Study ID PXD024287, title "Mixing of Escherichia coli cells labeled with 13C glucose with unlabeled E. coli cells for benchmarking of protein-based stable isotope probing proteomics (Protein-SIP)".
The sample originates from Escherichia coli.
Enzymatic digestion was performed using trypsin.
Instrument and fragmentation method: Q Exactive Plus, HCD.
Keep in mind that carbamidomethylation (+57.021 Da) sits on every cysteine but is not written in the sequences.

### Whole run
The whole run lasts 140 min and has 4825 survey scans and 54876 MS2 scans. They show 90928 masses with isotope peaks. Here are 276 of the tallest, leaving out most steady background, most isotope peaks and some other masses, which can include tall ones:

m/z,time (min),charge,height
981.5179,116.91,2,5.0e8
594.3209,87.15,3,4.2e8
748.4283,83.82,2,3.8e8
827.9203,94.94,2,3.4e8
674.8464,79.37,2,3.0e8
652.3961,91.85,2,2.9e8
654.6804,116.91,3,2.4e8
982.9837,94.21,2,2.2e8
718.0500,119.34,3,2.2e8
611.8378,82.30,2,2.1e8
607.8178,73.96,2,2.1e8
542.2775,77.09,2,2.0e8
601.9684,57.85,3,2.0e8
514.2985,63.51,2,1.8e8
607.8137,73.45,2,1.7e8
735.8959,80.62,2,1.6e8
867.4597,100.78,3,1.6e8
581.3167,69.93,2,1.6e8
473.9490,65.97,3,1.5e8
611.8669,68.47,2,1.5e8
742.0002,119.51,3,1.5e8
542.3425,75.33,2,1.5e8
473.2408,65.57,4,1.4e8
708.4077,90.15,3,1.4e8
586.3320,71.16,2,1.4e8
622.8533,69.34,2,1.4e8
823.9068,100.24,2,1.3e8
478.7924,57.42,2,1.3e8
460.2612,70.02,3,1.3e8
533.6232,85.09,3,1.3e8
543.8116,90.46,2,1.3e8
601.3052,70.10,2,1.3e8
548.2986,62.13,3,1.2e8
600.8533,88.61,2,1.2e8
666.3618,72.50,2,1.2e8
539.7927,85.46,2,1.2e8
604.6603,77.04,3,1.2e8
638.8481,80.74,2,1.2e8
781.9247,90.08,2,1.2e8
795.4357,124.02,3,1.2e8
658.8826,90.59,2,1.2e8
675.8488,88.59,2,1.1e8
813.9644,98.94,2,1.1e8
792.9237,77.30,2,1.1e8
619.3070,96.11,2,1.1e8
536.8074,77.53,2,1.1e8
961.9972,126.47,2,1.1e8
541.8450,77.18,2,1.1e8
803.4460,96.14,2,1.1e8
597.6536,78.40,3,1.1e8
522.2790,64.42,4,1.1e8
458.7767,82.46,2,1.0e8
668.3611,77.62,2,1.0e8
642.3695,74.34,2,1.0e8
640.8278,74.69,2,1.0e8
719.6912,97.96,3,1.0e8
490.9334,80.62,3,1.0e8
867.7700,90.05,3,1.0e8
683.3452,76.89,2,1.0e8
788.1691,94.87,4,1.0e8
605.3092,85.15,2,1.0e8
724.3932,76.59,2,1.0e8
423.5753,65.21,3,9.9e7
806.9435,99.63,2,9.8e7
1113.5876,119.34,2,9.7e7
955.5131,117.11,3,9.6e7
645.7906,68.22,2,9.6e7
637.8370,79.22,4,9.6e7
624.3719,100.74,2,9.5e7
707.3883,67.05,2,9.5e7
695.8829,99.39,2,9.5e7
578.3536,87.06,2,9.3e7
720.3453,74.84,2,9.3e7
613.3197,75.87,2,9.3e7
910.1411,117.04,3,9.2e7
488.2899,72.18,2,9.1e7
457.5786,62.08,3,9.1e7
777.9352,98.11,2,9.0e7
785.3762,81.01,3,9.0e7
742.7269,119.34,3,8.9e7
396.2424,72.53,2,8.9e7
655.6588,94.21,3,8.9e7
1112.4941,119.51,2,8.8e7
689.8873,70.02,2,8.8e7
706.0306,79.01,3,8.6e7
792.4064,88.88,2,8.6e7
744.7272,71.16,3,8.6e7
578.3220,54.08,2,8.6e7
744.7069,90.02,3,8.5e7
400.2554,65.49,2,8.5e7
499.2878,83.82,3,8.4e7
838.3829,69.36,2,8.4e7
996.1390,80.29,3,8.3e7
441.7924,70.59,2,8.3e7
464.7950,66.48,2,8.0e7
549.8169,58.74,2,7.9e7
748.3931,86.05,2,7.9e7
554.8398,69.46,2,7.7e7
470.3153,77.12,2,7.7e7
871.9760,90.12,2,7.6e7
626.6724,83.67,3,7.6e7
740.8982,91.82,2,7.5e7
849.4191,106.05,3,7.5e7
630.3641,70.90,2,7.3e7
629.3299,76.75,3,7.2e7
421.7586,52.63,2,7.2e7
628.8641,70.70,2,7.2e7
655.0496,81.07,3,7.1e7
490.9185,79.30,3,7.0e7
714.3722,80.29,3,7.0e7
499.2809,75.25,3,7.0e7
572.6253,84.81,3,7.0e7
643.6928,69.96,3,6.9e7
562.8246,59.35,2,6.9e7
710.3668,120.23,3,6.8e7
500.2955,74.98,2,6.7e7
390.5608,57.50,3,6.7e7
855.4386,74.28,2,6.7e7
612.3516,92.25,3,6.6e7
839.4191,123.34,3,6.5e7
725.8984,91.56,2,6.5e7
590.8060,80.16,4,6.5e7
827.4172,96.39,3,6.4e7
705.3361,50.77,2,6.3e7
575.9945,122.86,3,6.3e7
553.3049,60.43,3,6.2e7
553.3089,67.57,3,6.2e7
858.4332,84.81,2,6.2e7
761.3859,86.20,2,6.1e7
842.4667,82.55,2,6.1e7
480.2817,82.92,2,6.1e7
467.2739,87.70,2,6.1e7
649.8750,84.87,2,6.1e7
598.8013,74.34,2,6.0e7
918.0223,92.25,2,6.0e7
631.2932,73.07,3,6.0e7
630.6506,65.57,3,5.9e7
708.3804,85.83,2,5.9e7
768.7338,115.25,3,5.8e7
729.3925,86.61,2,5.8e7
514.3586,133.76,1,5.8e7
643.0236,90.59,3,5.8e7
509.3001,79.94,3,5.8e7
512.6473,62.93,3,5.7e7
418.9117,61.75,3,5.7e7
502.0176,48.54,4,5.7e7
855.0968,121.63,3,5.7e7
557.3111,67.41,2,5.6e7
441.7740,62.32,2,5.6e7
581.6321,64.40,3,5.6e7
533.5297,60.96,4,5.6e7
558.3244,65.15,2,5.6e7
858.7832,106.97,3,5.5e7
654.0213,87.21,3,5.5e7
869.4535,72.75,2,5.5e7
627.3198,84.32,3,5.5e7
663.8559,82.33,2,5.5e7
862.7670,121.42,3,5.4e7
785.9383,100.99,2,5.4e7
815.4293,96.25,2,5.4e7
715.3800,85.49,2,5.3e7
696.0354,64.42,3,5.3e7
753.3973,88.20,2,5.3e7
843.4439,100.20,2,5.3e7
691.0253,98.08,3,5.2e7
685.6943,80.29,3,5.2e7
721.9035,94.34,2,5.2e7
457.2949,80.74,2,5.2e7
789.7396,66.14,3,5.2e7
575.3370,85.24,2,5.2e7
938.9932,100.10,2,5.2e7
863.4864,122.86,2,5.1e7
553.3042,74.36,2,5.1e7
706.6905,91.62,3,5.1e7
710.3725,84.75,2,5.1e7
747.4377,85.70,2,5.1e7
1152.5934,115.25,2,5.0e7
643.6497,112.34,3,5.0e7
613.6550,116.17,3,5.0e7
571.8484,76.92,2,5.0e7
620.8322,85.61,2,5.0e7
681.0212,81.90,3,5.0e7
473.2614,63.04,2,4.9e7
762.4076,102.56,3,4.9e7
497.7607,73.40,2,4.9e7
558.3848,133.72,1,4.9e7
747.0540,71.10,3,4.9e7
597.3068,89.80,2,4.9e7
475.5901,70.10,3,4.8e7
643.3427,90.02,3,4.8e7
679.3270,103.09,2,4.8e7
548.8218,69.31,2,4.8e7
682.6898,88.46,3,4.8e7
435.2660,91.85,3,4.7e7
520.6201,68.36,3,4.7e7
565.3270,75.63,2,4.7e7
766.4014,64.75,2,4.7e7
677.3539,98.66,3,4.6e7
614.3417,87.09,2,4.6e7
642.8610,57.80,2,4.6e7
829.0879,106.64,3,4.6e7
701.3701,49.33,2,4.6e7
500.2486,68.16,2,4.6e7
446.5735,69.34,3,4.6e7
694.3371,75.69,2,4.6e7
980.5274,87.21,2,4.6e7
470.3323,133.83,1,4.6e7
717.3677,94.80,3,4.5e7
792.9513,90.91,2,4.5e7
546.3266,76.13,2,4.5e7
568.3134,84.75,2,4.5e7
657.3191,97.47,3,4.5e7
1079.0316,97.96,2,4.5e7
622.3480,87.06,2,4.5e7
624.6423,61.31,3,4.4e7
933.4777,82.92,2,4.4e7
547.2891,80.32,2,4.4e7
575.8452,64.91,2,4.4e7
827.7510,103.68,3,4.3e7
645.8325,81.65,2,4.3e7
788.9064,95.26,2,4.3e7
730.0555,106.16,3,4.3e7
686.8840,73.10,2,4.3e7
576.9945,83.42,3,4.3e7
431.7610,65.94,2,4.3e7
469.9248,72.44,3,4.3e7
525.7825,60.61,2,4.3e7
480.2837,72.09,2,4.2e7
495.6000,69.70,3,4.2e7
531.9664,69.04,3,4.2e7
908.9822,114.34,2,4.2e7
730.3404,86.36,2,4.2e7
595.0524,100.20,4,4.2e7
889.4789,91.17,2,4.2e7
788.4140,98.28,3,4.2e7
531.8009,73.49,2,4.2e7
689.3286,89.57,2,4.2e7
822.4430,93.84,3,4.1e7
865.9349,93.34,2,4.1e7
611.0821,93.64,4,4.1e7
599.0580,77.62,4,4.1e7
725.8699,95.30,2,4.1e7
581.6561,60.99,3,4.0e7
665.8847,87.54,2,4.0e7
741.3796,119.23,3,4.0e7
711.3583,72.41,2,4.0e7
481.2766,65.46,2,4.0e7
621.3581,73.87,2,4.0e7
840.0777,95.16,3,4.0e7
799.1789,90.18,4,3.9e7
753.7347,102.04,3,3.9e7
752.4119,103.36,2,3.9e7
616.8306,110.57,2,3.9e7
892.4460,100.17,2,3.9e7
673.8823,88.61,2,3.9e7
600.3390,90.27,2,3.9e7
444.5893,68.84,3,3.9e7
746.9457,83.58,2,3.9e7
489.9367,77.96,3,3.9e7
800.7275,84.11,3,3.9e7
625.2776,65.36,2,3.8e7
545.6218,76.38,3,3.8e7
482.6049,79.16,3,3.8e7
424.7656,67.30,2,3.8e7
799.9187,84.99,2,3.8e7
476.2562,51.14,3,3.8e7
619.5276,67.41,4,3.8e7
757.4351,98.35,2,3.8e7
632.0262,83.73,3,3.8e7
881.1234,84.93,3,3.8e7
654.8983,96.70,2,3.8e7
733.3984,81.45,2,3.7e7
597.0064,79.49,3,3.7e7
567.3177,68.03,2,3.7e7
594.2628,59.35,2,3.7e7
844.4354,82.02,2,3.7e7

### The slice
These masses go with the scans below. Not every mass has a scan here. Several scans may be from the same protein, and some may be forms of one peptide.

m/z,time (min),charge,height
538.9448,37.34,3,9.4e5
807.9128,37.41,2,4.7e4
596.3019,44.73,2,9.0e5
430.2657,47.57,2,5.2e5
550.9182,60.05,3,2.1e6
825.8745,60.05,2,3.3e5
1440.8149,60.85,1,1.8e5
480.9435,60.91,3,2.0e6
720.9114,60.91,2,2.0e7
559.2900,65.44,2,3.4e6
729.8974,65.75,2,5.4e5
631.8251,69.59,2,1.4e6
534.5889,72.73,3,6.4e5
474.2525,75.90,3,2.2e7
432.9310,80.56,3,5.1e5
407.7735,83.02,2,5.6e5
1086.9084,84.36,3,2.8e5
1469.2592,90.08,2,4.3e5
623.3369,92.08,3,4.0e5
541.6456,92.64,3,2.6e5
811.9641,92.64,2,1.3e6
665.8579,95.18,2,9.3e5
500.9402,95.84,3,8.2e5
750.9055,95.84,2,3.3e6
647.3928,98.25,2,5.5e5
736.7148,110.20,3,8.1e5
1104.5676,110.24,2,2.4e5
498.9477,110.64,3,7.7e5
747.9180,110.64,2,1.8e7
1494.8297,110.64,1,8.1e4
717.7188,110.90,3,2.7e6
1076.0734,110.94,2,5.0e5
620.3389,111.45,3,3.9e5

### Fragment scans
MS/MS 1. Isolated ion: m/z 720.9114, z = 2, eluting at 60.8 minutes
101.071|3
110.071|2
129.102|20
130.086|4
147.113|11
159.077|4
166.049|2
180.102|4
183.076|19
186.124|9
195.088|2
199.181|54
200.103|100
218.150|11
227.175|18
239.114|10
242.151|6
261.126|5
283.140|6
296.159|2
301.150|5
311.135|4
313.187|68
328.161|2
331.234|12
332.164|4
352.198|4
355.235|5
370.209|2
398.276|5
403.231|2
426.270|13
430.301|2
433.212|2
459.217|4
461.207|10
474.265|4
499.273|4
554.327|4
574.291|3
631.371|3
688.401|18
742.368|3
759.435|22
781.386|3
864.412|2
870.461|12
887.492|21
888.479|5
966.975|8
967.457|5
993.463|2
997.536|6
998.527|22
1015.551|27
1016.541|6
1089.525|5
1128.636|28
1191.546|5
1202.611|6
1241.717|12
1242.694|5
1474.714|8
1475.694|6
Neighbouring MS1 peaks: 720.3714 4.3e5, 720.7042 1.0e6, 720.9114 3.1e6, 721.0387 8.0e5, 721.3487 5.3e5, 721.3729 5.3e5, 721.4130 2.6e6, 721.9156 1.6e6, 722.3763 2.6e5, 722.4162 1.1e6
Proposed sequence: AQIIQQAGNSVLAK
Confidence in the match: 99%
Source protein: Flagellin (fliC, P04949)
Fragment annotation: 147.113 [y1], 218.150 [y2], 331.234 [y3], 430.301 [y4], 631.371 [y6], 688.401 [y7], 759.435 [y8], 887.492 [y9], 1015.551 [y10], 1128.636 [y11], 1241.717 [y12], 200.103 [b2], 313.187 [b3], 426.270 [b4], 554.327 [b5], 129.102 [y1-H2O], 130.086 [y1-NH3], 870.461 [y9-NH3], 997.536 [y10-H2O], 998.527 [y10-NH3], 499.273 [y10-H2O^2+], 183.076 [b2-NH3], 296.159 [b3-NH3], 398.276 [a4], 242.151 [internal QI], 283.140 [internal NSV-H2O], 301.150 [internal NSV], 328.161 [internal QQA], 355.235 [internal QII], 370.209 [internal IQQ], 101.071 [Imm-Q]
Apparently also in the isolation window: LISADGKPVSPTEENFANAAK/3 at m/z 720.37, with 227.175 [b2], 403.231 [y4], 474.265 [y5], 993.463 [y9], 1474.714 [y14]

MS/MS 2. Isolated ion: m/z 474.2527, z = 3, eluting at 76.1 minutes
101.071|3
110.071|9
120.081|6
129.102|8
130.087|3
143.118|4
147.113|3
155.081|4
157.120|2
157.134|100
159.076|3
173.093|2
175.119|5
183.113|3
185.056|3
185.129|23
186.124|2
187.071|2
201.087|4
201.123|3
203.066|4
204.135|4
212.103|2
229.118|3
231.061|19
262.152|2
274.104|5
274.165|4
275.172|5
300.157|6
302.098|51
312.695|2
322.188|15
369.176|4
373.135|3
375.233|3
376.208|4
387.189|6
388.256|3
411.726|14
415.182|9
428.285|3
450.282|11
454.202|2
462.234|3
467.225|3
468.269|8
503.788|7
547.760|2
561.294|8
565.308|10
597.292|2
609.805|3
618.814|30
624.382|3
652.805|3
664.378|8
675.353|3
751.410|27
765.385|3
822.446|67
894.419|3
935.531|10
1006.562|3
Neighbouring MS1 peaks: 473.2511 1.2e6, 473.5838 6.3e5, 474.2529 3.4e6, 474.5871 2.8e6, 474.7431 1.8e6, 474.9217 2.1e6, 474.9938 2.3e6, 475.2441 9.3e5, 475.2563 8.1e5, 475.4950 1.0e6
Proposed sequence: ALDDAIASVDKFR
Confidence in the match: 99%
Source protein: Flagellin (fliC, P04949)
Fragment annotation: 175.119 [y1], 322.188 [y2], 450.282 [y3], 565.308 [y4], 664.378 [y5], 751.410 [y6], 376.208 [y6^2+], 822.446 [y7], 411.726 [y7^2+], 935.531 [y8], 468.269 [y8^2+], 1006.562 [y9], 503.788 [y9^2+], 618.814 [y11^2+], 675.353 [y12^2+], 185.129 [b2], 300.157 [b3], 415.182 [b4], 609.805 [y11-H2O^2+], 157.134 [a2], 387.189 [a4], 159.076 [internal AS], 187.071 [internal DA], 201.123 [internal LD-CO], 203.066 [internal DD-CO], 229.118 [internal LD], 231.061 [internal DD], 302.098 [internal DDA], 120.081 [Imm-F]

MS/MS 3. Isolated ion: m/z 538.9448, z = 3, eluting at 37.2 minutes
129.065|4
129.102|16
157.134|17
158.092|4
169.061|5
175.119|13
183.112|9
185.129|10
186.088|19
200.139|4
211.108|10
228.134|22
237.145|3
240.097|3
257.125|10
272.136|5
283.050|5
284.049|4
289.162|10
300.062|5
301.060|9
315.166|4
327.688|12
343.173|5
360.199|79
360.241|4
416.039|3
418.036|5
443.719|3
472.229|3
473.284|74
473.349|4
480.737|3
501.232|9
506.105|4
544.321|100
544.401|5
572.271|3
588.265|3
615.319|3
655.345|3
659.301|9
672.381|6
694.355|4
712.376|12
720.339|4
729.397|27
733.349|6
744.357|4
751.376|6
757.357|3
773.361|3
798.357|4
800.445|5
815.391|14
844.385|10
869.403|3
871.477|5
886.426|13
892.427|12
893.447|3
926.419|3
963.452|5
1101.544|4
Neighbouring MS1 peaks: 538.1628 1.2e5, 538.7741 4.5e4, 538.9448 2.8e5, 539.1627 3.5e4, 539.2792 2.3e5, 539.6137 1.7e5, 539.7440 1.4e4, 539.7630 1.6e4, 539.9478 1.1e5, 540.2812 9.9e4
Proposed sequence: INSAKDDAAGQAIANR
Confidence in the match: 99%
Source protein: Flagellin (fliC, P04949)
Fragment annotation: 175.119 [y1], 289.162 [y2], 360.199 [y3], 473.284 [y4], 237.145 [y4^2+], 544.321 [y5], 672.381 [y6], 729.397 [y7], 800.445 [y8], 871.477 [y9], 1101.544 [y11], 615.319 [y12^2+], 694.355 [y14^2+], 751.376 [y15^2+], 228.134 [b2], 315.166 [b3], 744.357 [b7], 815.391 [b8], 886.426 [b9], 443.719 [b9^2+], 472.229 [b10^2+], 158.092 [y1-NH3], 272.136 [y2-NH3], 343.173 [y3-NH3], 655.345 [y6-NH3], 712.376 [y7-NH3], 211.108 [b2-NH3], 798.357 [b8-NH3], 869.403 [b9-NH3], 926.419 [b10-NH3], 200.139 [a2], 129.065 [internal AG], 157.134 [internal AI-CO], 185.129 [internal AI], 186.088 [internal GQ], 257.125 [internal AGQ]

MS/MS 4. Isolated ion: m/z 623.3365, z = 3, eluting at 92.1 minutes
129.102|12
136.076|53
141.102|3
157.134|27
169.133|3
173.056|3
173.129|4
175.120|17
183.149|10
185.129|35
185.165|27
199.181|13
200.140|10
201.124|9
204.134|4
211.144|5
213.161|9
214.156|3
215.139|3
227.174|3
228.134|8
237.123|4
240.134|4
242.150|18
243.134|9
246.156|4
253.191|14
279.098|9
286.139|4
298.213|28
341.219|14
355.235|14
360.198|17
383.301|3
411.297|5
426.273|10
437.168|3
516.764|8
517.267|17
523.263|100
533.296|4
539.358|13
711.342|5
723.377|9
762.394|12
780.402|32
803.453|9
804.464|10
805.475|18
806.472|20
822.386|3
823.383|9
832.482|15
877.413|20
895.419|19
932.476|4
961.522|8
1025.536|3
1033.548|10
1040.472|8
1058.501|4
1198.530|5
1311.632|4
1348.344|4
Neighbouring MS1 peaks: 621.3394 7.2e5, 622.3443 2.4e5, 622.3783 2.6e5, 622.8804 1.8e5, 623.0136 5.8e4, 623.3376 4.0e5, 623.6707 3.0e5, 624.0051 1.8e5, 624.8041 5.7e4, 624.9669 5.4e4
Proposed sequence: LAIIQLGTYDGTVYNAR
Confidence in the match: 99%
Source protein: Constitutive ornithine decarboxylase (speC, P21169)
Fragment annotation: 175.120 [y1], 246.156 [y2], 360.198 [y3], 523.263 [y4], 723.377 [y6], 780.402 [y7], 895.419 [y8], 1058.501 [y9], 185.129 [b2], 298.213 [b3], 411.297 [b4], 539.358 [b5], 762.394 [y7-H2O], 877.413 [y8-H2O], 1040.472 [y9-H2O], 1311.632 [y12-H2O], 157.134 [a2], 383.301 [a4], 173.056 [internal DG], 173.129 [internal TV-CO], 199.181 [internal II-CO], 201.124 [internal TV], 214.156 [internal IQ-CO], 227.174 [internal II], 242.150 [internal IQ], 279.098 [internal YD], 355.235 [internal IIQ], 426.273 [internal AIIQ], 437.168 [internal GTYD], 136.076 [Imm-Y]

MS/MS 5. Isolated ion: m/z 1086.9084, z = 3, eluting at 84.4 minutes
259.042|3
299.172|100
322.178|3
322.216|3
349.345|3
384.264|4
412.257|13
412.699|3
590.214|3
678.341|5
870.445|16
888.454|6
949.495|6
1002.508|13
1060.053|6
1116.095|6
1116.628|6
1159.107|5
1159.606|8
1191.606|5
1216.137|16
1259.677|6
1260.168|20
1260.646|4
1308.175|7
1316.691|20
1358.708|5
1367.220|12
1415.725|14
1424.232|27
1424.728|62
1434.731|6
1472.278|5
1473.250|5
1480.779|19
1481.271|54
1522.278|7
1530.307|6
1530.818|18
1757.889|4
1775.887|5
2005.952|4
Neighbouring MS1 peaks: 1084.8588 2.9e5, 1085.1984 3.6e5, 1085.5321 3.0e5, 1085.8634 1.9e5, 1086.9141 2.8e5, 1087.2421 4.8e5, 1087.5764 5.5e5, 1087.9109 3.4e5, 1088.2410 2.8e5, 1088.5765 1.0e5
Proposed sequence: AQVINTNSLSLITQNNIN[Deamidated]KNQSALSSSIER
Confidence in the match: 75%
Also possible: AQVINTNSLSLITQNN[Deamidated]INKNQSALSSSIER - 5%; AQVINTNSLSLITQN[Deamidated]NINKNQSALSSSIER - 5%
The site of the modification is ambiguous.
Source protein: Flagellin (fliC, P04949)
Fragment annotation under the best match: 678.341 [y6], 949.495 [y9], 1191.606 [y11], 1434.731 [y13], 1775.887 [y16], 888.454 [y16^2+], 1116.095 [y20^2+], 1159.606 [y21^2+], 1216.137 [y22^2+], 1259.677 [y23^2+], 1316.691 [y24^2+], 1367.220 [y25^2+], 1424.232 [y26^2+], 1480.779 [y27^2+], 1530.307 [y28^2+], 299.172 [b3], 412.257 [b4], 1757.889 [y16-H2O], 1308.175 [y24-NH3^2+], 1358.708 [y25-NH3^2+], 1415.725 [y26-NH3^2+], 1472.278 [y27-NH3^2+], 384.264 [a4], 1424.728 [y26^2+ isotope], 1481.271 [y27^2+ isotope], 1530.818 [y28^2+ isotope]

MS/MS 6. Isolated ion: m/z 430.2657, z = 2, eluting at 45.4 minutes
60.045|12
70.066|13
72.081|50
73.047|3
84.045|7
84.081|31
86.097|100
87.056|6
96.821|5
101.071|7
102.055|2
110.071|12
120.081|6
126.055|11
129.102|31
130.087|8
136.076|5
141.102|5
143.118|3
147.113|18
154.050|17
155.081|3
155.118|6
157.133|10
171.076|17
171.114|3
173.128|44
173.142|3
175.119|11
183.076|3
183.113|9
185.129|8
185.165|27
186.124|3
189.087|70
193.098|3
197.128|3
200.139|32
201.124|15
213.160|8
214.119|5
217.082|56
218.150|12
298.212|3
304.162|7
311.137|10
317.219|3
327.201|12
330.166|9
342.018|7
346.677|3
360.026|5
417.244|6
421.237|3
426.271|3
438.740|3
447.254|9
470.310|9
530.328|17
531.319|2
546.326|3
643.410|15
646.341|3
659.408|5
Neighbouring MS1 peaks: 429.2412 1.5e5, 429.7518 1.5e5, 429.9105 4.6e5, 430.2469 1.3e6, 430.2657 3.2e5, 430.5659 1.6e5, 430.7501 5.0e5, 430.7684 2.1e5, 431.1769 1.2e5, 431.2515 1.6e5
Proposed sequence: SIIVATGAK
Confidence in the match: 99%
Source protein: Alkyl hydroperoxide reductase subunit F (ahpF, P35340)
Fragment annotation: 147.113 [y1], 218.150 [y2], 447.254 [y5], 546.326 [y6], 659.408 [y7], 201.124 [b2], 129.102 [y1-H2O], 130.087 [y1-NH3], 200.139 [y2-H2O], 183.113 [b2-H2O], 60.045 [a1], 173.128 [a2], 72.081 [Imm-V], 84.081 [Imm-K-NH3], 86.097 [Imm-L/I]
Apparently also in the isolation window: SELVNVAK/2 at m/z 430.25, with 217.082 [b2], 317.219 [y3], 330.166 [b3], 530.328 [y5], 643.410 [y6]

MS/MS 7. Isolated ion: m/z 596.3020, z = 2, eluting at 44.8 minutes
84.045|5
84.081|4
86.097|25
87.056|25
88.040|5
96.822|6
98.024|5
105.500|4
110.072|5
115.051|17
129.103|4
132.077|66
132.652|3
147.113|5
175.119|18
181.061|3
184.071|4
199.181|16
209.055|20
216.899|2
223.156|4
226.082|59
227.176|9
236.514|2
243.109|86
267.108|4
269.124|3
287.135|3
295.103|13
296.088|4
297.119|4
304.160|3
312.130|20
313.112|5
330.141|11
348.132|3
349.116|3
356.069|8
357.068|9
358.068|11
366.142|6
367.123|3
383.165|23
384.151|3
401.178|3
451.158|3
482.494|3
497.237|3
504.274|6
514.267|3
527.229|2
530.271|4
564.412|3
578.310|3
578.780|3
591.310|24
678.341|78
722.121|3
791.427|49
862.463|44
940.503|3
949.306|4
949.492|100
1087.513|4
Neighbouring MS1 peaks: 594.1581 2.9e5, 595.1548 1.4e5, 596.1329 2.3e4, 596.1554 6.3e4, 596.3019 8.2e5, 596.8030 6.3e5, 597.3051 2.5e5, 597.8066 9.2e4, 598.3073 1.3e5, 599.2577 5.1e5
Proposed sequence: NQSALSSSIER
Confidence in the match: 99%
Source protein: Flagellin (fliC, P04949)
Fragment annotation: 175.119 [y1], 304.160 [y2], 504.274 [y4], 591.310 [y5], 678.341 [y6], 791.427 [y7], 862.463 [y8], 949.492 [y9], 243.109 [b2], 330.141 [b3], 401.178 [b4], 514.267 [b5], 287.135 [y2-NH3], 530.271 [y10-H2O^2+], 226.082 [b2-NH3], 312.130 [b3-H2O], 313.112 [b3-NH3], 383.165 [b4-H2O], 384.151 [b4-NH3], 497.237 [b5-NH3], 87.056 [a1], 84.045 [Imm-E-H2O], 86.097 [Imm-L/I]

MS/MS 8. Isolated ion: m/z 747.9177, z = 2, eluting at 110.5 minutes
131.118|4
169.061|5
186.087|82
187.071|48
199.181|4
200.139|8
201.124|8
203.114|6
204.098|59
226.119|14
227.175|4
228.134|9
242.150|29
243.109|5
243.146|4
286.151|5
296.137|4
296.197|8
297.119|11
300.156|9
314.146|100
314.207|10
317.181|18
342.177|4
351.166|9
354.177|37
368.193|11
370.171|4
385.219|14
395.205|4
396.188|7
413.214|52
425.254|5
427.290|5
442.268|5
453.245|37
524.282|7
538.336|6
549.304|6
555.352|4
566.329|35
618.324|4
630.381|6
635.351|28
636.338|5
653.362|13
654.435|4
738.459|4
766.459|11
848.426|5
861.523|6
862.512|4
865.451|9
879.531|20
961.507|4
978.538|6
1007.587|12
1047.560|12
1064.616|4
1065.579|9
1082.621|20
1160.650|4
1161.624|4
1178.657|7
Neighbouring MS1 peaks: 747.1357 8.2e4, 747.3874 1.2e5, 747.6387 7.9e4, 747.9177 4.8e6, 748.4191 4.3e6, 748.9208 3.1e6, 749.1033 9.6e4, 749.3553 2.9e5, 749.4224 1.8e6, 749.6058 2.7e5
Proposed sequence: ANQVPQQVLSLLQG
Confidence in the match: 99%
Source protein: Flagellin (fliC, P04949)
Fragment annotation: 204.098 [y2], 317.181 [y3], 630.381 [y6], 1082.621 [y10], 186.087 [b2], 314.146 [b3], 413.214 [b4], 865.451 [b8], 978.538 [b9], 1065.579 [b10], 1178.657 [b11], 187.071 [y2-NH3], 300.156 [y3-NH3], 1064.616 [y10-H2O], 169.061 [b2-NH3], 296.137 [b3-H2O], 297.119 [b3-NH3], 395.205 [b4-H2O], 396.188 [b4-NH3], 848.426 [b8-NH3], 961.507 [b9-NH3], 1047.560 [b10-H2O], 1160.650 [b11-H2O], 1161.624 [b11-NH3], 286.151 [a3], 385.219 [a4], 199.181 [internal LL-CO], 200.139 [internal QV-CO], 201.124 [internal LS], 226.119 [internal PQ], 227.175 [internal LL], 228.134 [internal QV], 242.150 [internal LQ], 243.109 [internal NQ], 296.197 [internal LSL-H2O], 314.207 [internal LSL], 342.177 [internal NQV], 354.177 [internal PQQ], 427.290 [internal LSLL], 442.268 [internal SLLQ], 453.245 [internal QVPQ], 566.329 [internal PQQVL], 653.362 [internal PQQVLS]

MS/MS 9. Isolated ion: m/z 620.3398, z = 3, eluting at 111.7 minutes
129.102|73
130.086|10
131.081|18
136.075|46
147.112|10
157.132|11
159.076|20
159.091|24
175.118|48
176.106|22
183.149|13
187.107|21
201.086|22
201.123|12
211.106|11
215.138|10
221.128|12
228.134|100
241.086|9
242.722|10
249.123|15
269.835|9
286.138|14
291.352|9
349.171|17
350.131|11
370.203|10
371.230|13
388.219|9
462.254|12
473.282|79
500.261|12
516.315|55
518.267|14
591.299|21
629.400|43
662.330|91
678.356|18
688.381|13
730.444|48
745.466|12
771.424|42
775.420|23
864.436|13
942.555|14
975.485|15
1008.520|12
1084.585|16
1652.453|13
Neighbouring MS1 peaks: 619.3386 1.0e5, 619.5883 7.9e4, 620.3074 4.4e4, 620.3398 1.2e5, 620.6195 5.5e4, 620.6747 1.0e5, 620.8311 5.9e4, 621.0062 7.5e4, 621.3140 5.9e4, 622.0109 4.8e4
Proposed sequence: SAEIKELLAEIAELSDK
Confidence in the match: 99%
Source protein: Alkyl hydroperoxide reductase subunit F (ahpF, P35340)
Fragment annotation: 147.112 [y1], 349.171 [y3], 462.254 [y4], 591.299 [y5], 662.330 [y6], 775.420 [y7], 388.219 [y7^2+], 975.485 [y9], 159.076 [b2], 771.424 [b7], 1084.585 [b10], 129.102 [y1-H2O], 130.086 [y1-NH3], 131.081 [a2], 371.230 [internal EIK]

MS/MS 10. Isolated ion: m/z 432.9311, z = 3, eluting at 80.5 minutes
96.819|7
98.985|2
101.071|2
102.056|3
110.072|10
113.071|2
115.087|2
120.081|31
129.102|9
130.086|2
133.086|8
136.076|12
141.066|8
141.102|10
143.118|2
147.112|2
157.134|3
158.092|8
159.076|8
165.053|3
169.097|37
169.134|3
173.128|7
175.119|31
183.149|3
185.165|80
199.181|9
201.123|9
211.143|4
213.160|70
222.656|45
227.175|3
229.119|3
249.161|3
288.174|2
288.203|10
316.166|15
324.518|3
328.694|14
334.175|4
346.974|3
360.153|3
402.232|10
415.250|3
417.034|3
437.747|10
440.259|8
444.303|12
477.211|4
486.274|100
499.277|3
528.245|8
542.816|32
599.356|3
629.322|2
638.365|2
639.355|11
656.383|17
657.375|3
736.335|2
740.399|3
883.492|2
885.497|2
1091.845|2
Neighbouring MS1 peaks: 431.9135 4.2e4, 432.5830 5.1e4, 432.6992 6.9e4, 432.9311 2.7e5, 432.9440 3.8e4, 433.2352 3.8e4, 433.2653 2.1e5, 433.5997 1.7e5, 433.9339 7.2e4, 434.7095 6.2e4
Proposed sequence: VLLPAFPDIRR
Confidence in the match: 99%
Source protein: Glycogen synthase (glgA, P0A6V0)
Fragment annotation: 175.119 [y1], 444.303 [y3], 222.656 [y3^2+], 656.383 [y5], 328.694 [y5^2+], 402.232 [y6^2+], 437.747 [y7^2+], 486.274 [y8^2+], 324.518 [y8^3+], 542.816 [y9^2+], 599.356 [y10^2+], 213.160 [b2], 158.092 [y1-NH3], 639.355 [y5-NH3], 185.165 [a2], 141.102 [internal PA-CO], 169.097 [internal PA], 183.149 [internal LP-CO], 199.181 [internal LL-CO], 201.123 [internal DI-CO], 211.143 [internal LP], 227.175 [internal LL], 229.119 [internal DI], 316.166 [internal PAF], 360.153 [internal FPD], 528.245 [internal PAFPD], 120.081 [Imm-F]

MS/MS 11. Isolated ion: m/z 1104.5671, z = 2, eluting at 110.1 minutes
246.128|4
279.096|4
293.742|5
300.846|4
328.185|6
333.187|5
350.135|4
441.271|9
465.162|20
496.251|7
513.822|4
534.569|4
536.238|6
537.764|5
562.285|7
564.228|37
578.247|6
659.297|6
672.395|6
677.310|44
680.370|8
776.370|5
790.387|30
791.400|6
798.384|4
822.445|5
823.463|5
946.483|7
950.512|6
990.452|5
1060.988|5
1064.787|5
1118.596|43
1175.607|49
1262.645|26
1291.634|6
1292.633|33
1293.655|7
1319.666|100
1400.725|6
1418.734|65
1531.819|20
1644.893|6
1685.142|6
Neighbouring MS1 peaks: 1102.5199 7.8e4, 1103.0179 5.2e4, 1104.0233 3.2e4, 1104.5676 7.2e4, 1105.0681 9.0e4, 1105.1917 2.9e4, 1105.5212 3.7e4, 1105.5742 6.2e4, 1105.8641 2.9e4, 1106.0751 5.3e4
Proposed sequence: DAYDVLIVGSGPAGAAAAIYSAR
Confidence in the match: 99%
Source protein: Alkyl hydroperoxide reductase subunit F (ahpF, P35340)
Fragment annotation: 333.187 [y3], 496.251 [y4], 680.370 [y6], 822.445 [y8], 950.512 [y10], 1118.596 [y12], 1175.607 [y13], 1262.645 [y14], 1319.666 [y15], 1418.734 [y16], 1531.819 [y17], 1644.893 [y18], 350.135 [b3], 465.162 [b4], 564.228 [b5], 677.310 [b6], 790.387 [b7], 946.483 [b9], 1400.725 [y16-H2O], 659.297 [b6-H2O], 536.238 [a5], 279.096 [internal YD], 328.185 [internal DVL], 441.271 [internal DVLI]

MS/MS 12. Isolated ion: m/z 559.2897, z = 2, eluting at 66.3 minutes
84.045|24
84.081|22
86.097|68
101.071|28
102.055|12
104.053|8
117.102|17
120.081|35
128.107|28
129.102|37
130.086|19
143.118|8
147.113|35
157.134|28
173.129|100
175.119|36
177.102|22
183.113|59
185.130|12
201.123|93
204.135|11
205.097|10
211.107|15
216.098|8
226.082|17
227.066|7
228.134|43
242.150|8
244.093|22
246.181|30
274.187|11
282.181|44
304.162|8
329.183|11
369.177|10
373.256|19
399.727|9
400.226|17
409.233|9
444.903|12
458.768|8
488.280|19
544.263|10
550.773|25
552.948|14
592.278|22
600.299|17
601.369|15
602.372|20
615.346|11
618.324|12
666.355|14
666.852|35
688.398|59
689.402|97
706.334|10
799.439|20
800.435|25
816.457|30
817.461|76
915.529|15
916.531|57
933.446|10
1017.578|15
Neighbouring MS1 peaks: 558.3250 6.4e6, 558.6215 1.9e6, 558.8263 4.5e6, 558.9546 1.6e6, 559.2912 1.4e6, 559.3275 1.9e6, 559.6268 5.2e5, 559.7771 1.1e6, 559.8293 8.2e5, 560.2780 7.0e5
Proposed sequence: ALDDAIASVDK
Confidence in the match: 60%
Source protein: Flagellin (fliC, P04949), if the peptide is right
Fragment annotation: 147.113 [y1], 933.446 [y9], 185.130 [b2], 129.102 [y1-H2O], 130.086 [y1-NH3], 615.346 [y6-NH3], 157.134 [a2], 550.773 [p-NH3^2+], 84.081 [Imm-K-NH3], 86.097 [Imm-L/I]
Apparently also in the isolation window: VTVQSLDVVR/2 at m/z 558.32, with 175.119 [y1], 201.123 [b2], 274.187 [y2], 373.256 [y3], 488.280 [y4], 601.369 [y5], 688.398 [y6], 816.457 [y7], 915.529 [y8]

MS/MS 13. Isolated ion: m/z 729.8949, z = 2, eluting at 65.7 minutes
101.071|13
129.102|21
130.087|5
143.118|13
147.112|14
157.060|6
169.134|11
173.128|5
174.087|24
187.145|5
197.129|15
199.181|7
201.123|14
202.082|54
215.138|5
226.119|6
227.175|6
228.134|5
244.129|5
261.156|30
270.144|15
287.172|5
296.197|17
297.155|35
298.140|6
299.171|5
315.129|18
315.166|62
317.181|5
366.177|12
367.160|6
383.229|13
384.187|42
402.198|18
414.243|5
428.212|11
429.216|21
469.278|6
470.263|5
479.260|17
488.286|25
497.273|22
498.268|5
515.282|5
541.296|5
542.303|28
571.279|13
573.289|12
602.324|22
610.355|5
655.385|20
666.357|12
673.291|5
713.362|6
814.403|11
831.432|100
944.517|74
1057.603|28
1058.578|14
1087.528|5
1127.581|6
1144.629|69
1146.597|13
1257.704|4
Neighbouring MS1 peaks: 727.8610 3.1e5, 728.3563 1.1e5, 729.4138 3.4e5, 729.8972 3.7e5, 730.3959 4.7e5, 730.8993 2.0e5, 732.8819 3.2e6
Proposed sequence: NSLSLITQNNINK
Confidence in the match: 90%
Source protein: Flagellin (fliC, P04949)
Fragment annotation: 147.112 [y1], 261.156 [y2], 488.286 [y4], 602.324 [y5], 831.432 [y7], 944.517 [y8], 1057.603 [y9], 1144.629 [y10], 1257.704 [y11], 202.082 [b2], 315.166 [b3], 402.198 [b4], 515.282 [b5], 129.102 [y1-H2O], 130.087 [y1-NH3], 244.129 [y2-NH3], 713.362 [y6-NH3], 814.403 [y7-NH3], 297.155 [b3-H2O], 298.140 [b3-NH3], 384.187 [b4-H2O], 497.273 [b5-H2O], 610.355 [b6-H2O], 174.087 [a2], 287.172 [a3], 173.128 [internal SL-CO], 187.145 [internal IT-CO], 197.129 [internal IT-H2O], 199.181 [internal LI-CO], 201.123 [internal SL], 215.138 [internal IT], 227.175 [internal LI], 228.134 [internal NI], 101.071 [Imm-Q]

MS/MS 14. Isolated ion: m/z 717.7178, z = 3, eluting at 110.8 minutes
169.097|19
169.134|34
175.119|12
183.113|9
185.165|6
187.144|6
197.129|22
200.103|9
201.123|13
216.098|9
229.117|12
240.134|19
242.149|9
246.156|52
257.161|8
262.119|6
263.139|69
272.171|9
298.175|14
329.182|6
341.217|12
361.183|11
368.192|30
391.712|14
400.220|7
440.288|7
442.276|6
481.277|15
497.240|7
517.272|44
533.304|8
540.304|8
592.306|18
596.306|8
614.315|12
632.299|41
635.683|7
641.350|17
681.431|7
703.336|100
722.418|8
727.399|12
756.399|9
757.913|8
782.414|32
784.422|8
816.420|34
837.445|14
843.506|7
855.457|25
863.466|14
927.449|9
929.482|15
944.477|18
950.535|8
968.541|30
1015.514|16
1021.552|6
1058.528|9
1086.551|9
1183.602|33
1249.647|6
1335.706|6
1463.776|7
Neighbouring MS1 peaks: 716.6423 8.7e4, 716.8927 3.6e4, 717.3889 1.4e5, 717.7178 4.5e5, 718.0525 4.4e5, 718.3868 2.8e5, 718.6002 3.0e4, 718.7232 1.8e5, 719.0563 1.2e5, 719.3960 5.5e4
Proposed sequence: TGGLADVIGALPAAQIADGVDAR
Confidence in the match: 99%
Source protein: Glycogen synthase (glgA, P0A6V0)
Fragment annotation: 175.119 [y1], 246.156 [y2], 361.183 [y3], 517.272 [y5], 632.299 [y6], 703.336 [y7], 816.420 [y8], 944.477 [y9], 1015.514 [y10], 1086.551 [y11], 1183.602 [y12], 592.306 [y12^2+], 216.098 [b3], 329.182 [b4], 400.220 [b5], 614.315 [b7], 727.399 [b8], 784.422 [b9], 855.457 [b10], 968.541 [b11], 927.449 [y9-NH3], 497.240 [b6-H2O], 596.306 [b7-H2O], 837.445 [b10-H2O], 950.535 [b11-H2O], 169.097 [internal PA], 200.103 [internal AQ], 240.134 [internal PAA], 242.149 [internal QI], 341.217 [internal VIGA], 368.192 [internal PAAQ], 481.277 [internal PAAQI]

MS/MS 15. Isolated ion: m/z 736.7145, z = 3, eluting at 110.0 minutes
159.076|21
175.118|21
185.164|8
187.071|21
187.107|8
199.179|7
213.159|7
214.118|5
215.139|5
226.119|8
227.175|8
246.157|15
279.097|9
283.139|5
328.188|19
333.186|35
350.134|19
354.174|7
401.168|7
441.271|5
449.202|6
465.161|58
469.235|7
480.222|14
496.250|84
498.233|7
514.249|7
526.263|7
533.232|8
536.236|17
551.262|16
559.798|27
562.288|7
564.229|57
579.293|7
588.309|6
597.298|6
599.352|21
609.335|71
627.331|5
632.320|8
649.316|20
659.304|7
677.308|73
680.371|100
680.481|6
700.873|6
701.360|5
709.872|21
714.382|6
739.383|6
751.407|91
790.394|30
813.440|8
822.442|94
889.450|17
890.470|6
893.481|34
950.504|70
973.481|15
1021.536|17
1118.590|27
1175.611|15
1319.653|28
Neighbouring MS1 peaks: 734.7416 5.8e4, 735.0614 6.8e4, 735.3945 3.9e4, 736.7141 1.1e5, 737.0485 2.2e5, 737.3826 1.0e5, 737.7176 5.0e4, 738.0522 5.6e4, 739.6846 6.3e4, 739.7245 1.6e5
Same neutral mass as scan 11, in a different charge state and at about the same time. Recurring here: that scan's y3, y4, y6, y8, y10, y12, y13 and y15.
Proposed sequence: DAYDVLIVGSGPAGAAAAIYSAR
Confidence in the match: 99%
Source protein: Alkyl hydroperoxide reductase subunit F (ahpF, P35340)
Fragment annotation: 175.118 [y1], 246.157 [y2], 333.186 [y3], 496.250 [y4], 609.335 [y5], 680.371 [y6], 751.407 [y7], 822.442 [y8], 893.481 [y9], 950.504 [y10], 1021.536 [y11], 1118.590 [y12], 559.798 [y12^2+], 1175.611 [y13], 588.309 [y13^2+], 1319.653 [y15], 709.872 [y16^2+], 187.071 [b2], 350.134 [b3], 465.161 [b4], 564.229 [b5], 677.308 [b6], 790.394 [b7], 700.873 [y16-H2O^2+], 701.360 [y16-NH3^2+], 659.304 [b6-H2O], 159.076 [a2], 536.236 [a5], 649.316 [a6], 185.164 [internal VL-CO], 199.179 [internal LI-CO], 213.159 [internal VL], 214.118 [internal AAA], 226.119 [internal GPA], 227.175 [internal LI], 279.097 [internal YD], 283.139 [internal GPAG], 328.188 [internal DVL], 441.271 [internal DVLI], 449.202 [internal AYDV]

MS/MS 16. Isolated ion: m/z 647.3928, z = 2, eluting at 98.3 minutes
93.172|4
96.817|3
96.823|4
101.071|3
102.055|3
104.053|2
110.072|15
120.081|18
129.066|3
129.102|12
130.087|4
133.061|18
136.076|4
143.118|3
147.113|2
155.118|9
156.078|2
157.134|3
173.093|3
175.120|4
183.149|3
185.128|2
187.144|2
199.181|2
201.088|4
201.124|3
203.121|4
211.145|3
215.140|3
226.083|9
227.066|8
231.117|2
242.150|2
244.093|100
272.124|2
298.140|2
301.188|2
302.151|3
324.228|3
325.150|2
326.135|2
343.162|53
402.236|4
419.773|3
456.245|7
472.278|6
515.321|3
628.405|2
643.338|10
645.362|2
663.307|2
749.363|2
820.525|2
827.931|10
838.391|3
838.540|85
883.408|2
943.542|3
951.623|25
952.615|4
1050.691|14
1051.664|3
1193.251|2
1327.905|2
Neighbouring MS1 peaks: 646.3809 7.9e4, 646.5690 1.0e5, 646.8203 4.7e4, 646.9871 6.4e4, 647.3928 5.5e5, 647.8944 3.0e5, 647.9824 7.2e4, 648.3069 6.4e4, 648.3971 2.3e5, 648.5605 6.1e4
Proposed sequence: DQVLPLILTGPK
Confidence in the match: 99%
Source protein: Pyrimidine/purine nucleotide 5'-monophosphate nucleosidase (ppnN, P0ADS0)
Fragment annotation: 147.113 [y1], 301.188 [y3], 402.236 [y4], 515.321 [y5], 628.405 [y6], 838.540 [y8], 419.773 [y8^2+], 951.623 [y9], 1050.691 [y10], 244.093 [b2], 343.162 [b3], 456.245 [b4], 129.102 [y1-H2O], 130.087 [y1-NH3], 820.525 [y8-H2O], 226.083 [b2-H2O], 227.066 [b2-NH3], 325.150 [b3-H2O], 326.135 [b3-NH3], 183.149 [internal LP-CO], 187.144 [internal LT-CO], 211.145 [internal LP], 215.140 [internal LT], 324.228 [internal LPL], 101.071 [Imm-Q]

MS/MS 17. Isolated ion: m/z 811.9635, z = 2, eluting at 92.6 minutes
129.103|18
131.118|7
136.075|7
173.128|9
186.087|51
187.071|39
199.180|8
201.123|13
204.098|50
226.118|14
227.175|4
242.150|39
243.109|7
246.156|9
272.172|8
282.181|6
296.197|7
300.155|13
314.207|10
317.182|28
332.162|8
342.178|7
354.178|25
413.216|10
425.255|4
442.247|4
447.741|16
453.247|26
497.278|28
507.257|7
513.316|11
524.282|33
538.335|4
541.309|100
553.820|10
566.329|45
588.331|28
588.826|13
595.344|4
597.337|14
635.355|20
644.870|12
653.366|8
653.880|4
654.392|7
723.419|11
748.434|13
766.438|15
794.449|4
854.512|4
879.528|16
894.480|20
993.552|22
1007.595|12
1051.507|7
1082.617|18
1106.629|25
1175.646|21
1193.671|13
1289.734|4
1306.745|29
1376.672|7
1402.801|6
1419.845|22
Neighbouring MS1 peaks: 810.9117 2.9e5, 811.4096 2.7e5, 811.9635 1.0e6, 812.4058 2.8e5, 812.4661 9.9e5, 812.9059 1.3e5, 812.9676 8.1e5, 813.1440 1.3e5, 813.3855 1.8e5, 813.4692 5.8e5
Relative to scan 8, the neutral mass is about 128.09 Da heavier. Shared peaks include that scan's y2, y3 and y10. Moved by the same mass: that scan's b3 to 442.247 (b4 here), b4 to 541.309 (b5 here), b8 to 993.552 (b9 here), b9 to 1106.629 (b10 here), b10 to 1193.671 (b11 here).
Proposed sequence: KANQVPQQVLSLLQG
Confidence in the match: 99%
Source protein: Flagellin (fliC, P04949)
Fragment annotation: 204.098 [y2], 317.182 [y3], 1082.617 [y10], 442.247 [b4], 541.309 [b5], 894.480 [b8], 447.741 [b8^2+], 993.552 [b9], 497.278 [b9^2+], 1106.629 [b10], 553.820 [b10^2+], 1193.671 [b11], 597.337 [b11^2+], 1306.745 [b12], 653.880 [b12^2+], 1419.845 [b13], 186.087 [y2-H2O], 187.071 [y2-NH3], 300.155 [y3-NH3], 524.282 [b5-NH3], 1175.646 [b11-H2O], 588.331 [b11-H2O^2+], 588.826 [b11-NH3^2+], 1289.734 [b12-NH3], 644.870 [b12-H2O^2+], 1402.801 [b13-NH3], 513.316 [a5], 173.128 [internal LS-CO], 199.180 [internal LL-CO], 201.123 [internal LS], 226.118 [internal PQ], 227.175 [internal LL], 242.150 [internal LQ], 243.109 [internal NQ], 296.197 [internal LSL-H2O], 314.207 [internal LSL], 342.178 [internal NQV], 354.178 [internal PQQ], 413.216 [internal ANQV], 453.247 [internal QVPQ], 566.329 [internal PQQVL], 653.366 [internal PQQVLS]

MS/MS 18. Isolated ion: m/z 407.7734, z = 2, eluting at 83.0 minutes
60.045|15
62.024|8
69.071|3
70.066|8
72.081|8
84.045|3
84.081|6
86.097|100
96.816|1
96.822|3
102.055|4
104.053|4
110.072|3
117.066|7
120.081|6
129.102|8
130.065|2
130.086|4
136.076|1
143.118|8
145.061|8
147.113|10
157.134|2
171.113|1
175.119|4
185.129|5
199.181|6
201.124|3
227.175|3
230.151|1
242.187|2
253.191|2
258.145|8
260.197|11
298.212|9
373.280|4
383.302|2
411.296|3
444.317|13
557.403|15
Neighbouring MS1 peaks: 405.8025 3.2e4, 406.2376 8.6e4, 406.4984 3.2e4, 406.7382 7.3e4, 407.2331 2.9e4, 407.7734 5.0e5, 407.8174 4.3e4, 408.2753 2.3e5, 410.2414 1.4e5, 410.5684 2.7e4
Proposed sequence: SGILALLK
Confidence in the match: 99%
Source protein: Constitutive ornithine decarboxylase (speC, P21169)
Fragment annotation: 147.113 [y1], 260.197 [y2], 373.280 [y3], 444.317 [y4], 557.403 [y5], 145.061 [b2], 258.145 [b3], 129.102 [y1-H2O], 130.086 [y1-NH3], 242.187 [y2-H2O], 60.045 [a1], 117.066 [a2], 230.151 [a3], 143.118 [internal GI-CO], 157.134 [internal LA-CO], 171.113 [internal GI], 185.129 [internal LA], 199.181 [internal IL-CO], 227.175 [internal IL], 298.212 [internal ILA], 411.296 [internal ILAL], 84.081 [Imm-K-NH3], 86.097 [Imm-L/I]

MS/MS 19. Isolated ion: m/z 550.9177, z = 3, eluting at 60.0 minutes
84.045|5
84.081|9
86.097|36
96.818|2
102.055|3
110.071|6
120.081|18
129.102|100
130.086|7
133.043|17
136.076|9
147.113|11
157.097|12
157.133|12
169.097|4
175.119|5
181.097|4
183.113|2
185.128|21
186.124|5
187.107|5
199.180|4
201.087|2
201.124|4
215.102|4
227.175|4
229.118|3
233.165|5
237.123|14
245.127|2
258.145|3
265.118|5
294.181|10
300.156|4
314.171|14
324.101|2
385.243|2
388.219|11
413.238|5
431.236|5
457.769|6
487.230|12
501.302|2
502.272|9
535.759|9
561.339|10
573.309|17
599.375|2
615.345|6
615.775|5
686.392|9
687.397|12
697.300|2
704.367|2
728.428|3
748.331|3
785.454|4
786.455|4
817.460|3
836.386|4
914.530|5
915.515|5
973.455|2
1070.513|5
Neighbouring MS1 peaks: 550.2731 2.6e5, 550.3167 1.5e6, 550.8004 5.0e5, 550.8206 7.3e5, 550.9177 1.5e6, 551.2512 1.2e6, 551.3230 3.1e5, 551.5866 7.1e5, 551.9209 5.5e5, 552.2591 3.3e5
Proposed sequence: GVTYCPHCDGPLFK
Confidence in the match: 99%
Source protein: Alkyl hydroperoxide reductase subunit F (ahpF, P35340)
Fragment annotation: 147.113 [y1], 294.181 [y2], 561.339 [y5], 973.455 [y8], 487.230 [y8^2+], 1070.513 [y9], 535.759 [y9^2+], 615.775 [y10^2+], 697.300 [y11^2+], 157.097 [b2], 258.145 [b3], 130.086 [y1-NH3], 129.102 [a2], 183.113 [internal VT-H2O], 201.124 [internal VT], 237.123 [internal TY-CO], 265.118 [internal TY], 324.101 [internal YC], 84.081 [Imm-K-NH3], 86.097 [Imm-L/I], 110.071 [Imm-H], 120.081 [Imm-F], 133.043 [Imm-C(cam)], 136.076 [Imm-Y]
Apparently also in the isolation window: LAEVLAAANAR/2 at m/z 549.82, with 175.119 [y1], 185.128 [b2], 314.171 [b3], 413.238 [b4], 431.236 [y4], 502.272 [y5], 573.309 [y6], 686.392 [y7]

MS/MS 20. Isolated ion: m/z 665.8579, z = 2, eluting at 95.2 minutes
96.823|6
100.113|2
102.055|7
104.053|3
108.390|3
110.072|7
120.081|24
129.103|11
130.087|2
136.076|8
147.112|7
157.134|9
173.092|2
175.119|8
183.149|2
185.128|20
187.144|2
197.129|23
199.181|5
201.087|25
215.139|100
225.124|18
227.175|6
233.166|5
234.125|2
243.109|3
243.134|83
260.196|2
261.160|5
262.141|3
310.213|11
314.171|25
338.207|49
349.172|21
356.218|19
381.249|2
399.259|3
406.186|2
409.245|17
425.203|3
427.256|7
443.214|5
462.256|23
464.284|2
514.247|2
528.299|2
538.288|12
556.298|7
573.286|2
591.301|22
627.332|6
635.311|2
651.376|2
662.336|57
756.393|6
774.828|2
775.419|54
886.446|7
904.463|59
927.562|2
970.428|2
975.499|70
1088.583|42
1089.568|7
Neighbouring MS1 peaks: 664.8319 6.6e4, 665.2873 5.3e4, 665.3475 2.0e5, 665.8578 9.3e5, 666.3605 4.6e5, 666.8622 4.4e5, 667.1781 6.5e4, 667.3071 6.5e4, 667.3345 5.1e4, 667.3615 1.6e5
Compared with scan 9, this peptide measures about 528.30 Da lighter. Shared peaks include scan 9's y1, y3, y4, y5, y6, y7 and y9. Moved by the same mass: that scan's b7 to 243.134 (b2 here), b10 to 556.298 (b5 here).
Proposed sequence: ELLAEIAELSDK
Confidence in the match: 99%
Source protein: Alkyl hydroperoxide reductase subunit F (ahpF, P35340)
Fragment annotation: 147.112 [y1], 262.141 [y2], 349.172 [y3], 462.256 [y4], 591.301 [y5], 662.336 [y6], 775.419 [y7], 904.463 [y8], 975.499 [y9], 1088.583 [y10], 243.134 [b2], 356.218 [b3], 427.256 [b4], 556.298 [b5], 129.103 [y1-H2O], 130.087 [y1-NH3], 573.286 [y5-H2O], 886.446 [y8-H2O], 225.124 [b2-H2O], 338.207 [b3-H2O], 409.245 [b4-H2O], 538.288 [b5-H2O], 651.376 [b6-H2O], 102.055 [a1], 215.139 [a2], 399.259 [a4], 528.299 [a5], 157.134 [internal LA-CO], 173.092 [internal AE-CO], 185.128 [internal LA], 199.181 [internal LL-CO], 201.087 [internal AE], 227.175 [internal LL], 314.171 [internal LAE], 443.214 [internal EIAE]

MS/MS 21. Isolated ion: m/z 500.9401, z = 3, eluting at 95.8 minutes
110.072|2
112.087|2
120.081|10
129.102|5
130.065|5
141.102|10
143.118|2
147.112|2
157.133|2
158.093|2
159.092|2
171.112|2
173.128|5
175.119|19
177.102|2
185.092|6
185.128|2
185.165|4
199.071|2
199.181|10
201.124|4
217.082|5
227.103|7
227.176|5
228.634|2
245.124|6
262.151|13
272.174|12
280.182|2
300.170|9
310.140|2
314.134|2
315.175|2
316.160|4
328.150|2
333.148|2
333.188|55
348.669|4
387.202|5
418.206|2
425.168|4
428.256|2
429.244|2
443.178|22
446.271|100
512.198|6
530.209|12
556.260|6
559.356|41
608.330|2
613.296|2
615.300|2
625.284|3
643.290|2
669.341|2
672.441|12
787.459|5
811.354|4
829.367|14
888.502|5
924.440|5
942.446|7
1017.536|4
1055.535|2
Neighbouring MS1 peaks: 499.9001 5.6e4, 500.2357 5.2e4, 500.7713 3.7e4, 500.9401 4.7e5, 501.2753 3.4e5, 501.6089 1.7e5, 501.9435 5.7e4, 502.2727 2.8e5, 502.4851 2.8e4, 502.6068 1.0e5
Proposed sequence: IWSPETDLLLASR
Confidence in the match: 99%
Source protein: Glycogen synthase (glgA, P0A6V0)
Fragment annotation: 175.119 [y1], 262.151 [y2], 333.188 [y3], 446.271 [y4], 559.356 [y5], 280.182 [y5^2+], 672.441 [y6], 787.459 [y7], 888.502 [y8], 300.170 [b2], 387.202 [b3], 613.296 [b5], 829.367 [b7], 942.446 [b8], 1055.535 [b9], 158.093 [y1-NH3], 245.124 [y2-NH3], 315.175 [y3-H2O], 316.160 [y3-NH3], 428.256 [y4-H2O], 429.244 [y4-NH3], 811.354 [b7-H2O], 924.440 [b8-H2O], 272.174 [a2], 157.133 [internal LA-CO], 185.092 [internal SP], 185.128 [internal LA], 199.071 [internal TD-H2O], 199.181 [internal LL-CO], 217.082 [internal TD], 227.103 [internal PE], 227.176 [internal LL], 310.140 [internal PET-H2O], 314.134 [internal SPE], 328.150 [internal PET], 443.178 [internal PETD], 556.260 [internal PETDL], 669.341 [internal PETDLL], 112.087 [Imm-R-NH3], 159.092 [Imm-W]

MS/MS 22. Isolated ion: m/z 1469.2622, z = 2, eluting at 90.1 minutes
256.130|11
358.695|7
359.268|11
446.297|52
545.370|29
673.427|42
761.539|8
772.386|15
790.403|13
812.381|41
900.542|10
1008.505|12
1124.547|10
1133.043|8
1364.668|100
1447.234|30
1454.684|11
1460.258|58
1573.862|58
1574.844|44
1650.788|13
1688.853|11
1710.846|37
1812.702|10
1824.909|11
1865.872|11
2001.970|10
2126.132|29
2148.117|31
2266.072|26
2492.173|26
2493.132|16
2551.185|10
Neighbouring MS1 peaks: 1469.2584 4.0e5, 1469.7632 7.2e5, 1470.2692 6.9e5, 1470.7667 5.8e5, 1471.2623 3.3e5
Proposed sequence: ATTITSGGTPVQIDNTAGSATANLGAVSLVK and a sodium ion in place of a proton (+21.982 Da), position not fixed by the fragments
Confidence in the match: 40%
Source protein: Flagellin (fliC, P04949), if the peptide is right
Fragment annotation: 359.268 [y3], 446.297 [y4], 545.370 [y5], 673.427 [y7], 900.542 [y9], 1573.862 [y17], 1710.846 [y18], 2148.117 [y22], 790.403 [b9], 1364.668 [b14], 1650.788 [b17], 1865.872 [b20], 256.130 [b3-H2O], 772.386 [b9-H2O], 1460.258 [p-H2O^2+]

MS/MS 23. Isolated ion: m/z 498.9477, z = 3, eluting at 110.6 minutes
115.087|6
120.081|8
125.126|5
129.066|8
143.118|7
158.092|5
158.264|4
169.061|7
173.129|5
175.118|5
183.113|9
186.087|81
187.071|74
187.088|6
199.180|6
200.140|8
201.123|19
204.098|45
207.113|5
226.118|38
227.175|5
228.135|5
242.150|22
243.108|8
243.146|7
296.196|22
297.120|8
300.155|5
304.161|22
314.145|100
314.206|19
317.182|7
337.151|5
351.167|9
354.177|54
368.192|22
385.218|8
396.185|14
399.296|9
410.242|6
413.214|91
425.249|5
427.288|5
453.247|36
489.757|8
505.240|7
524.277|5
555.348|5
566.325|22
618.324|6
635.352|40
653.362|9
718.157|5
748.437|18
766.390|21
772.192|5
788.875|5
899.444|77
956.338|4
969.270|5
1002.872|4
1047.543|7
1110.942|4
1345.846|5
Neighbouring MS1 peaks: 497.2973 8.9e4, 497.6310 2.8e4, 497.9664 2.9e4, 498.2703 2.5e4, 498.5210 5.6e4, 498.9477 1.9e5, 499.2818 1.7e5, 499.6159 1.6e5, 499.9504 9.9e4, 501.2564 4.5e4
Same neutral mass as scan 8, in a different charge state and at about the same time. Recurring here: that scan's b2, b3, b4, y2 and y3.
Proposed sequence: ANQVPQQVLSLLQG
Confidence in the match: 90%
Source protein: Flagellin (fliC, P04949)
Fragment annotation: 204.098 [y2], 317.182 [y3], 186.087 [b2], 314.145 [b3], 413.214 [b4], 766.390 [b7], 187.071 [y2-NH3], 300.155 [y3-NH3], 169.061 [b2-NH3], 297.120 [b3-NH3], 396.185 [b4-NH3], 158.092 [a2], 385.218 [a4], 173.129 [internal LS-CO], 183.113 [internal LS-H2O], 199.180 [internal LL-CO], 200.140 [internal QV-CO], 201.123 [internal LS], 226.118 [internal PQ], 227.175 [internal LL], 228.135 [internal QV], 242.150 [internal LQ], 243.108 [internal NQ], 296.196 [internal LSL-H2O], 314.206 [internal LSL], 354.177 [internal PQQ], 453.247 [internal QVPQ], 566.325 [internal PQQVL], 653.362 [internal PQQVLS], 187.088 [b2 isotope]

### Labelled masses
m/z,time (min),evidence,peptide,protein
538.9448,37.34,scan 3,INSAKDDAAGQAIANR,fliC
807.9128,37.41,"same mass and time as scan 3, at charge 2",INSAKDDAAGQAIANR,fliC
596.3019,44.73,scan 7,NQSALSSSIER,fliC
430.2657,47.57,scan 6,SIIVATGAK,ahpF
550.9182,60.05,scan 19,GVTYCPHCDGPLFK,ahpF
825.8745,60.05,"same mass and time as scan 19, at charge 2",GVTYCPHCDGPLFK,ahpF
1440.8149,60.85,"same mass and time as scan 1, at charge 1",AQIIQQAGNSVLAK,fliC
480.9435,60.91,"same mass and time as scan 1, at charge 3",AQIIQQAGNSVLAK,fliC
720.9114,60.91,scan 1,AQIIQQAGNSVLAK,fliC
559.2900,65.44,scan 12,ALDDAIASVDK (uncertain),"fliC, if the peptide is right"
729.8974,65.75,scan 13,NSLSLITQNNINK,fliC
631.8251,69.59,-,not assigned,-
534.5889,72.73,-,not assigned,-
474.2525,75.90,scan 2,ALDDAIASVDKFR,fliC
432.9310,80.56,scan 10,VLLPAFPDIRR,glgA
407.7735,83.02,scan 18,SGILALLK,speC
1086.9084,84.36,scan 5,AQVINTNSLSLITQNNIN[Deamidated]KNQSALSSSIER (site uncertain),fliC
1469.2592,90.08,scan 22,ATTITSGGTPVQIDNTAGSATANLGAVSLVK with a sodium ion in place of a proton (+21.982 Da) (unlocalised) (only a guess),"fliC, if the peptide is right"
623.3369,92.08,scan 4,LAIIQLGTYDGTVYNAR,speC
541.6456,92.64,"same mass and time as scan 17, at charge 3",KANQVPQQVLSLLQG,fliC
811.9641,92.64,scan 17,KANQVPQQVLSLLQG,fliC
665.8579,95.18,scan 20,ELLAEIAELSDK,ahpF
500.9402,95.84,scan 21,IWSPETDLLLASR,glgA
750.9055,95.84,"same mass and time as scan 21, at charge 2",IWSPETDLLLASR,glgA
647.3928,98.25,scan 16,DQVLPLILTGPK,ppnN
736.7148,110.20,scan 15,DAYDVLIVGSGPAGAAAAIYSAR,ahpF
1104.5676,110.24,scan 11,DAYDVLIVGSGPAGAAAAIYSAR,ahpF
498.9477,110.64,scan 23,ANQVPQQVLSLLQG,fliC
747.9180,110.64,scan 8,ANQVPQQVLSLLQG,fliC
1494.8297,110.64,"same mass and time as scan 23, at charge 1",ANQVPQQVLSLLQG,fliC
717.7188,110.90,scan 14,TGGLADVIGALPAAQIADGVDAR,glgA
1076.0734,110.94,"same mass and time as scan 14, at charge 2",TGGLADVIGALPAAQIADGVDAR,glgA
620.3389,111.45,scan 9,SAEIKELLAEIAELSDK,ahpF

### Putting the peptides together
- Scans 1, 2, 3, 5, 7, 8, 13, 17 and 23: 8 peptides of Flagellin (fliC, P04949). These scans cover residues 2-31, 38-53, 413-425 and 471-498 of its 498 residues. Scans 12 and 22 may belong here too.
- Scans 4 and 18: 2 peptides of Constitutive ornithine decarboxylase (speC, P21169). These scans cover residues 45-52 and 277-293 of its 711 residues.
- Scans 6, 9, 11, 15, 19 and 20: 5 peptides of Alkyl hydroperoxide reductase subunit F (ahpF, P35340). These scans cover residues 33-49, 211-233, 317-325 and 341-354 of its 521 residues.
- Scans 10, 14 and 21: 3 peptides of Glycogen synthase (glgA, P0A6V0). These scans cover residues 16-49 and 252-264 of its 477 residues.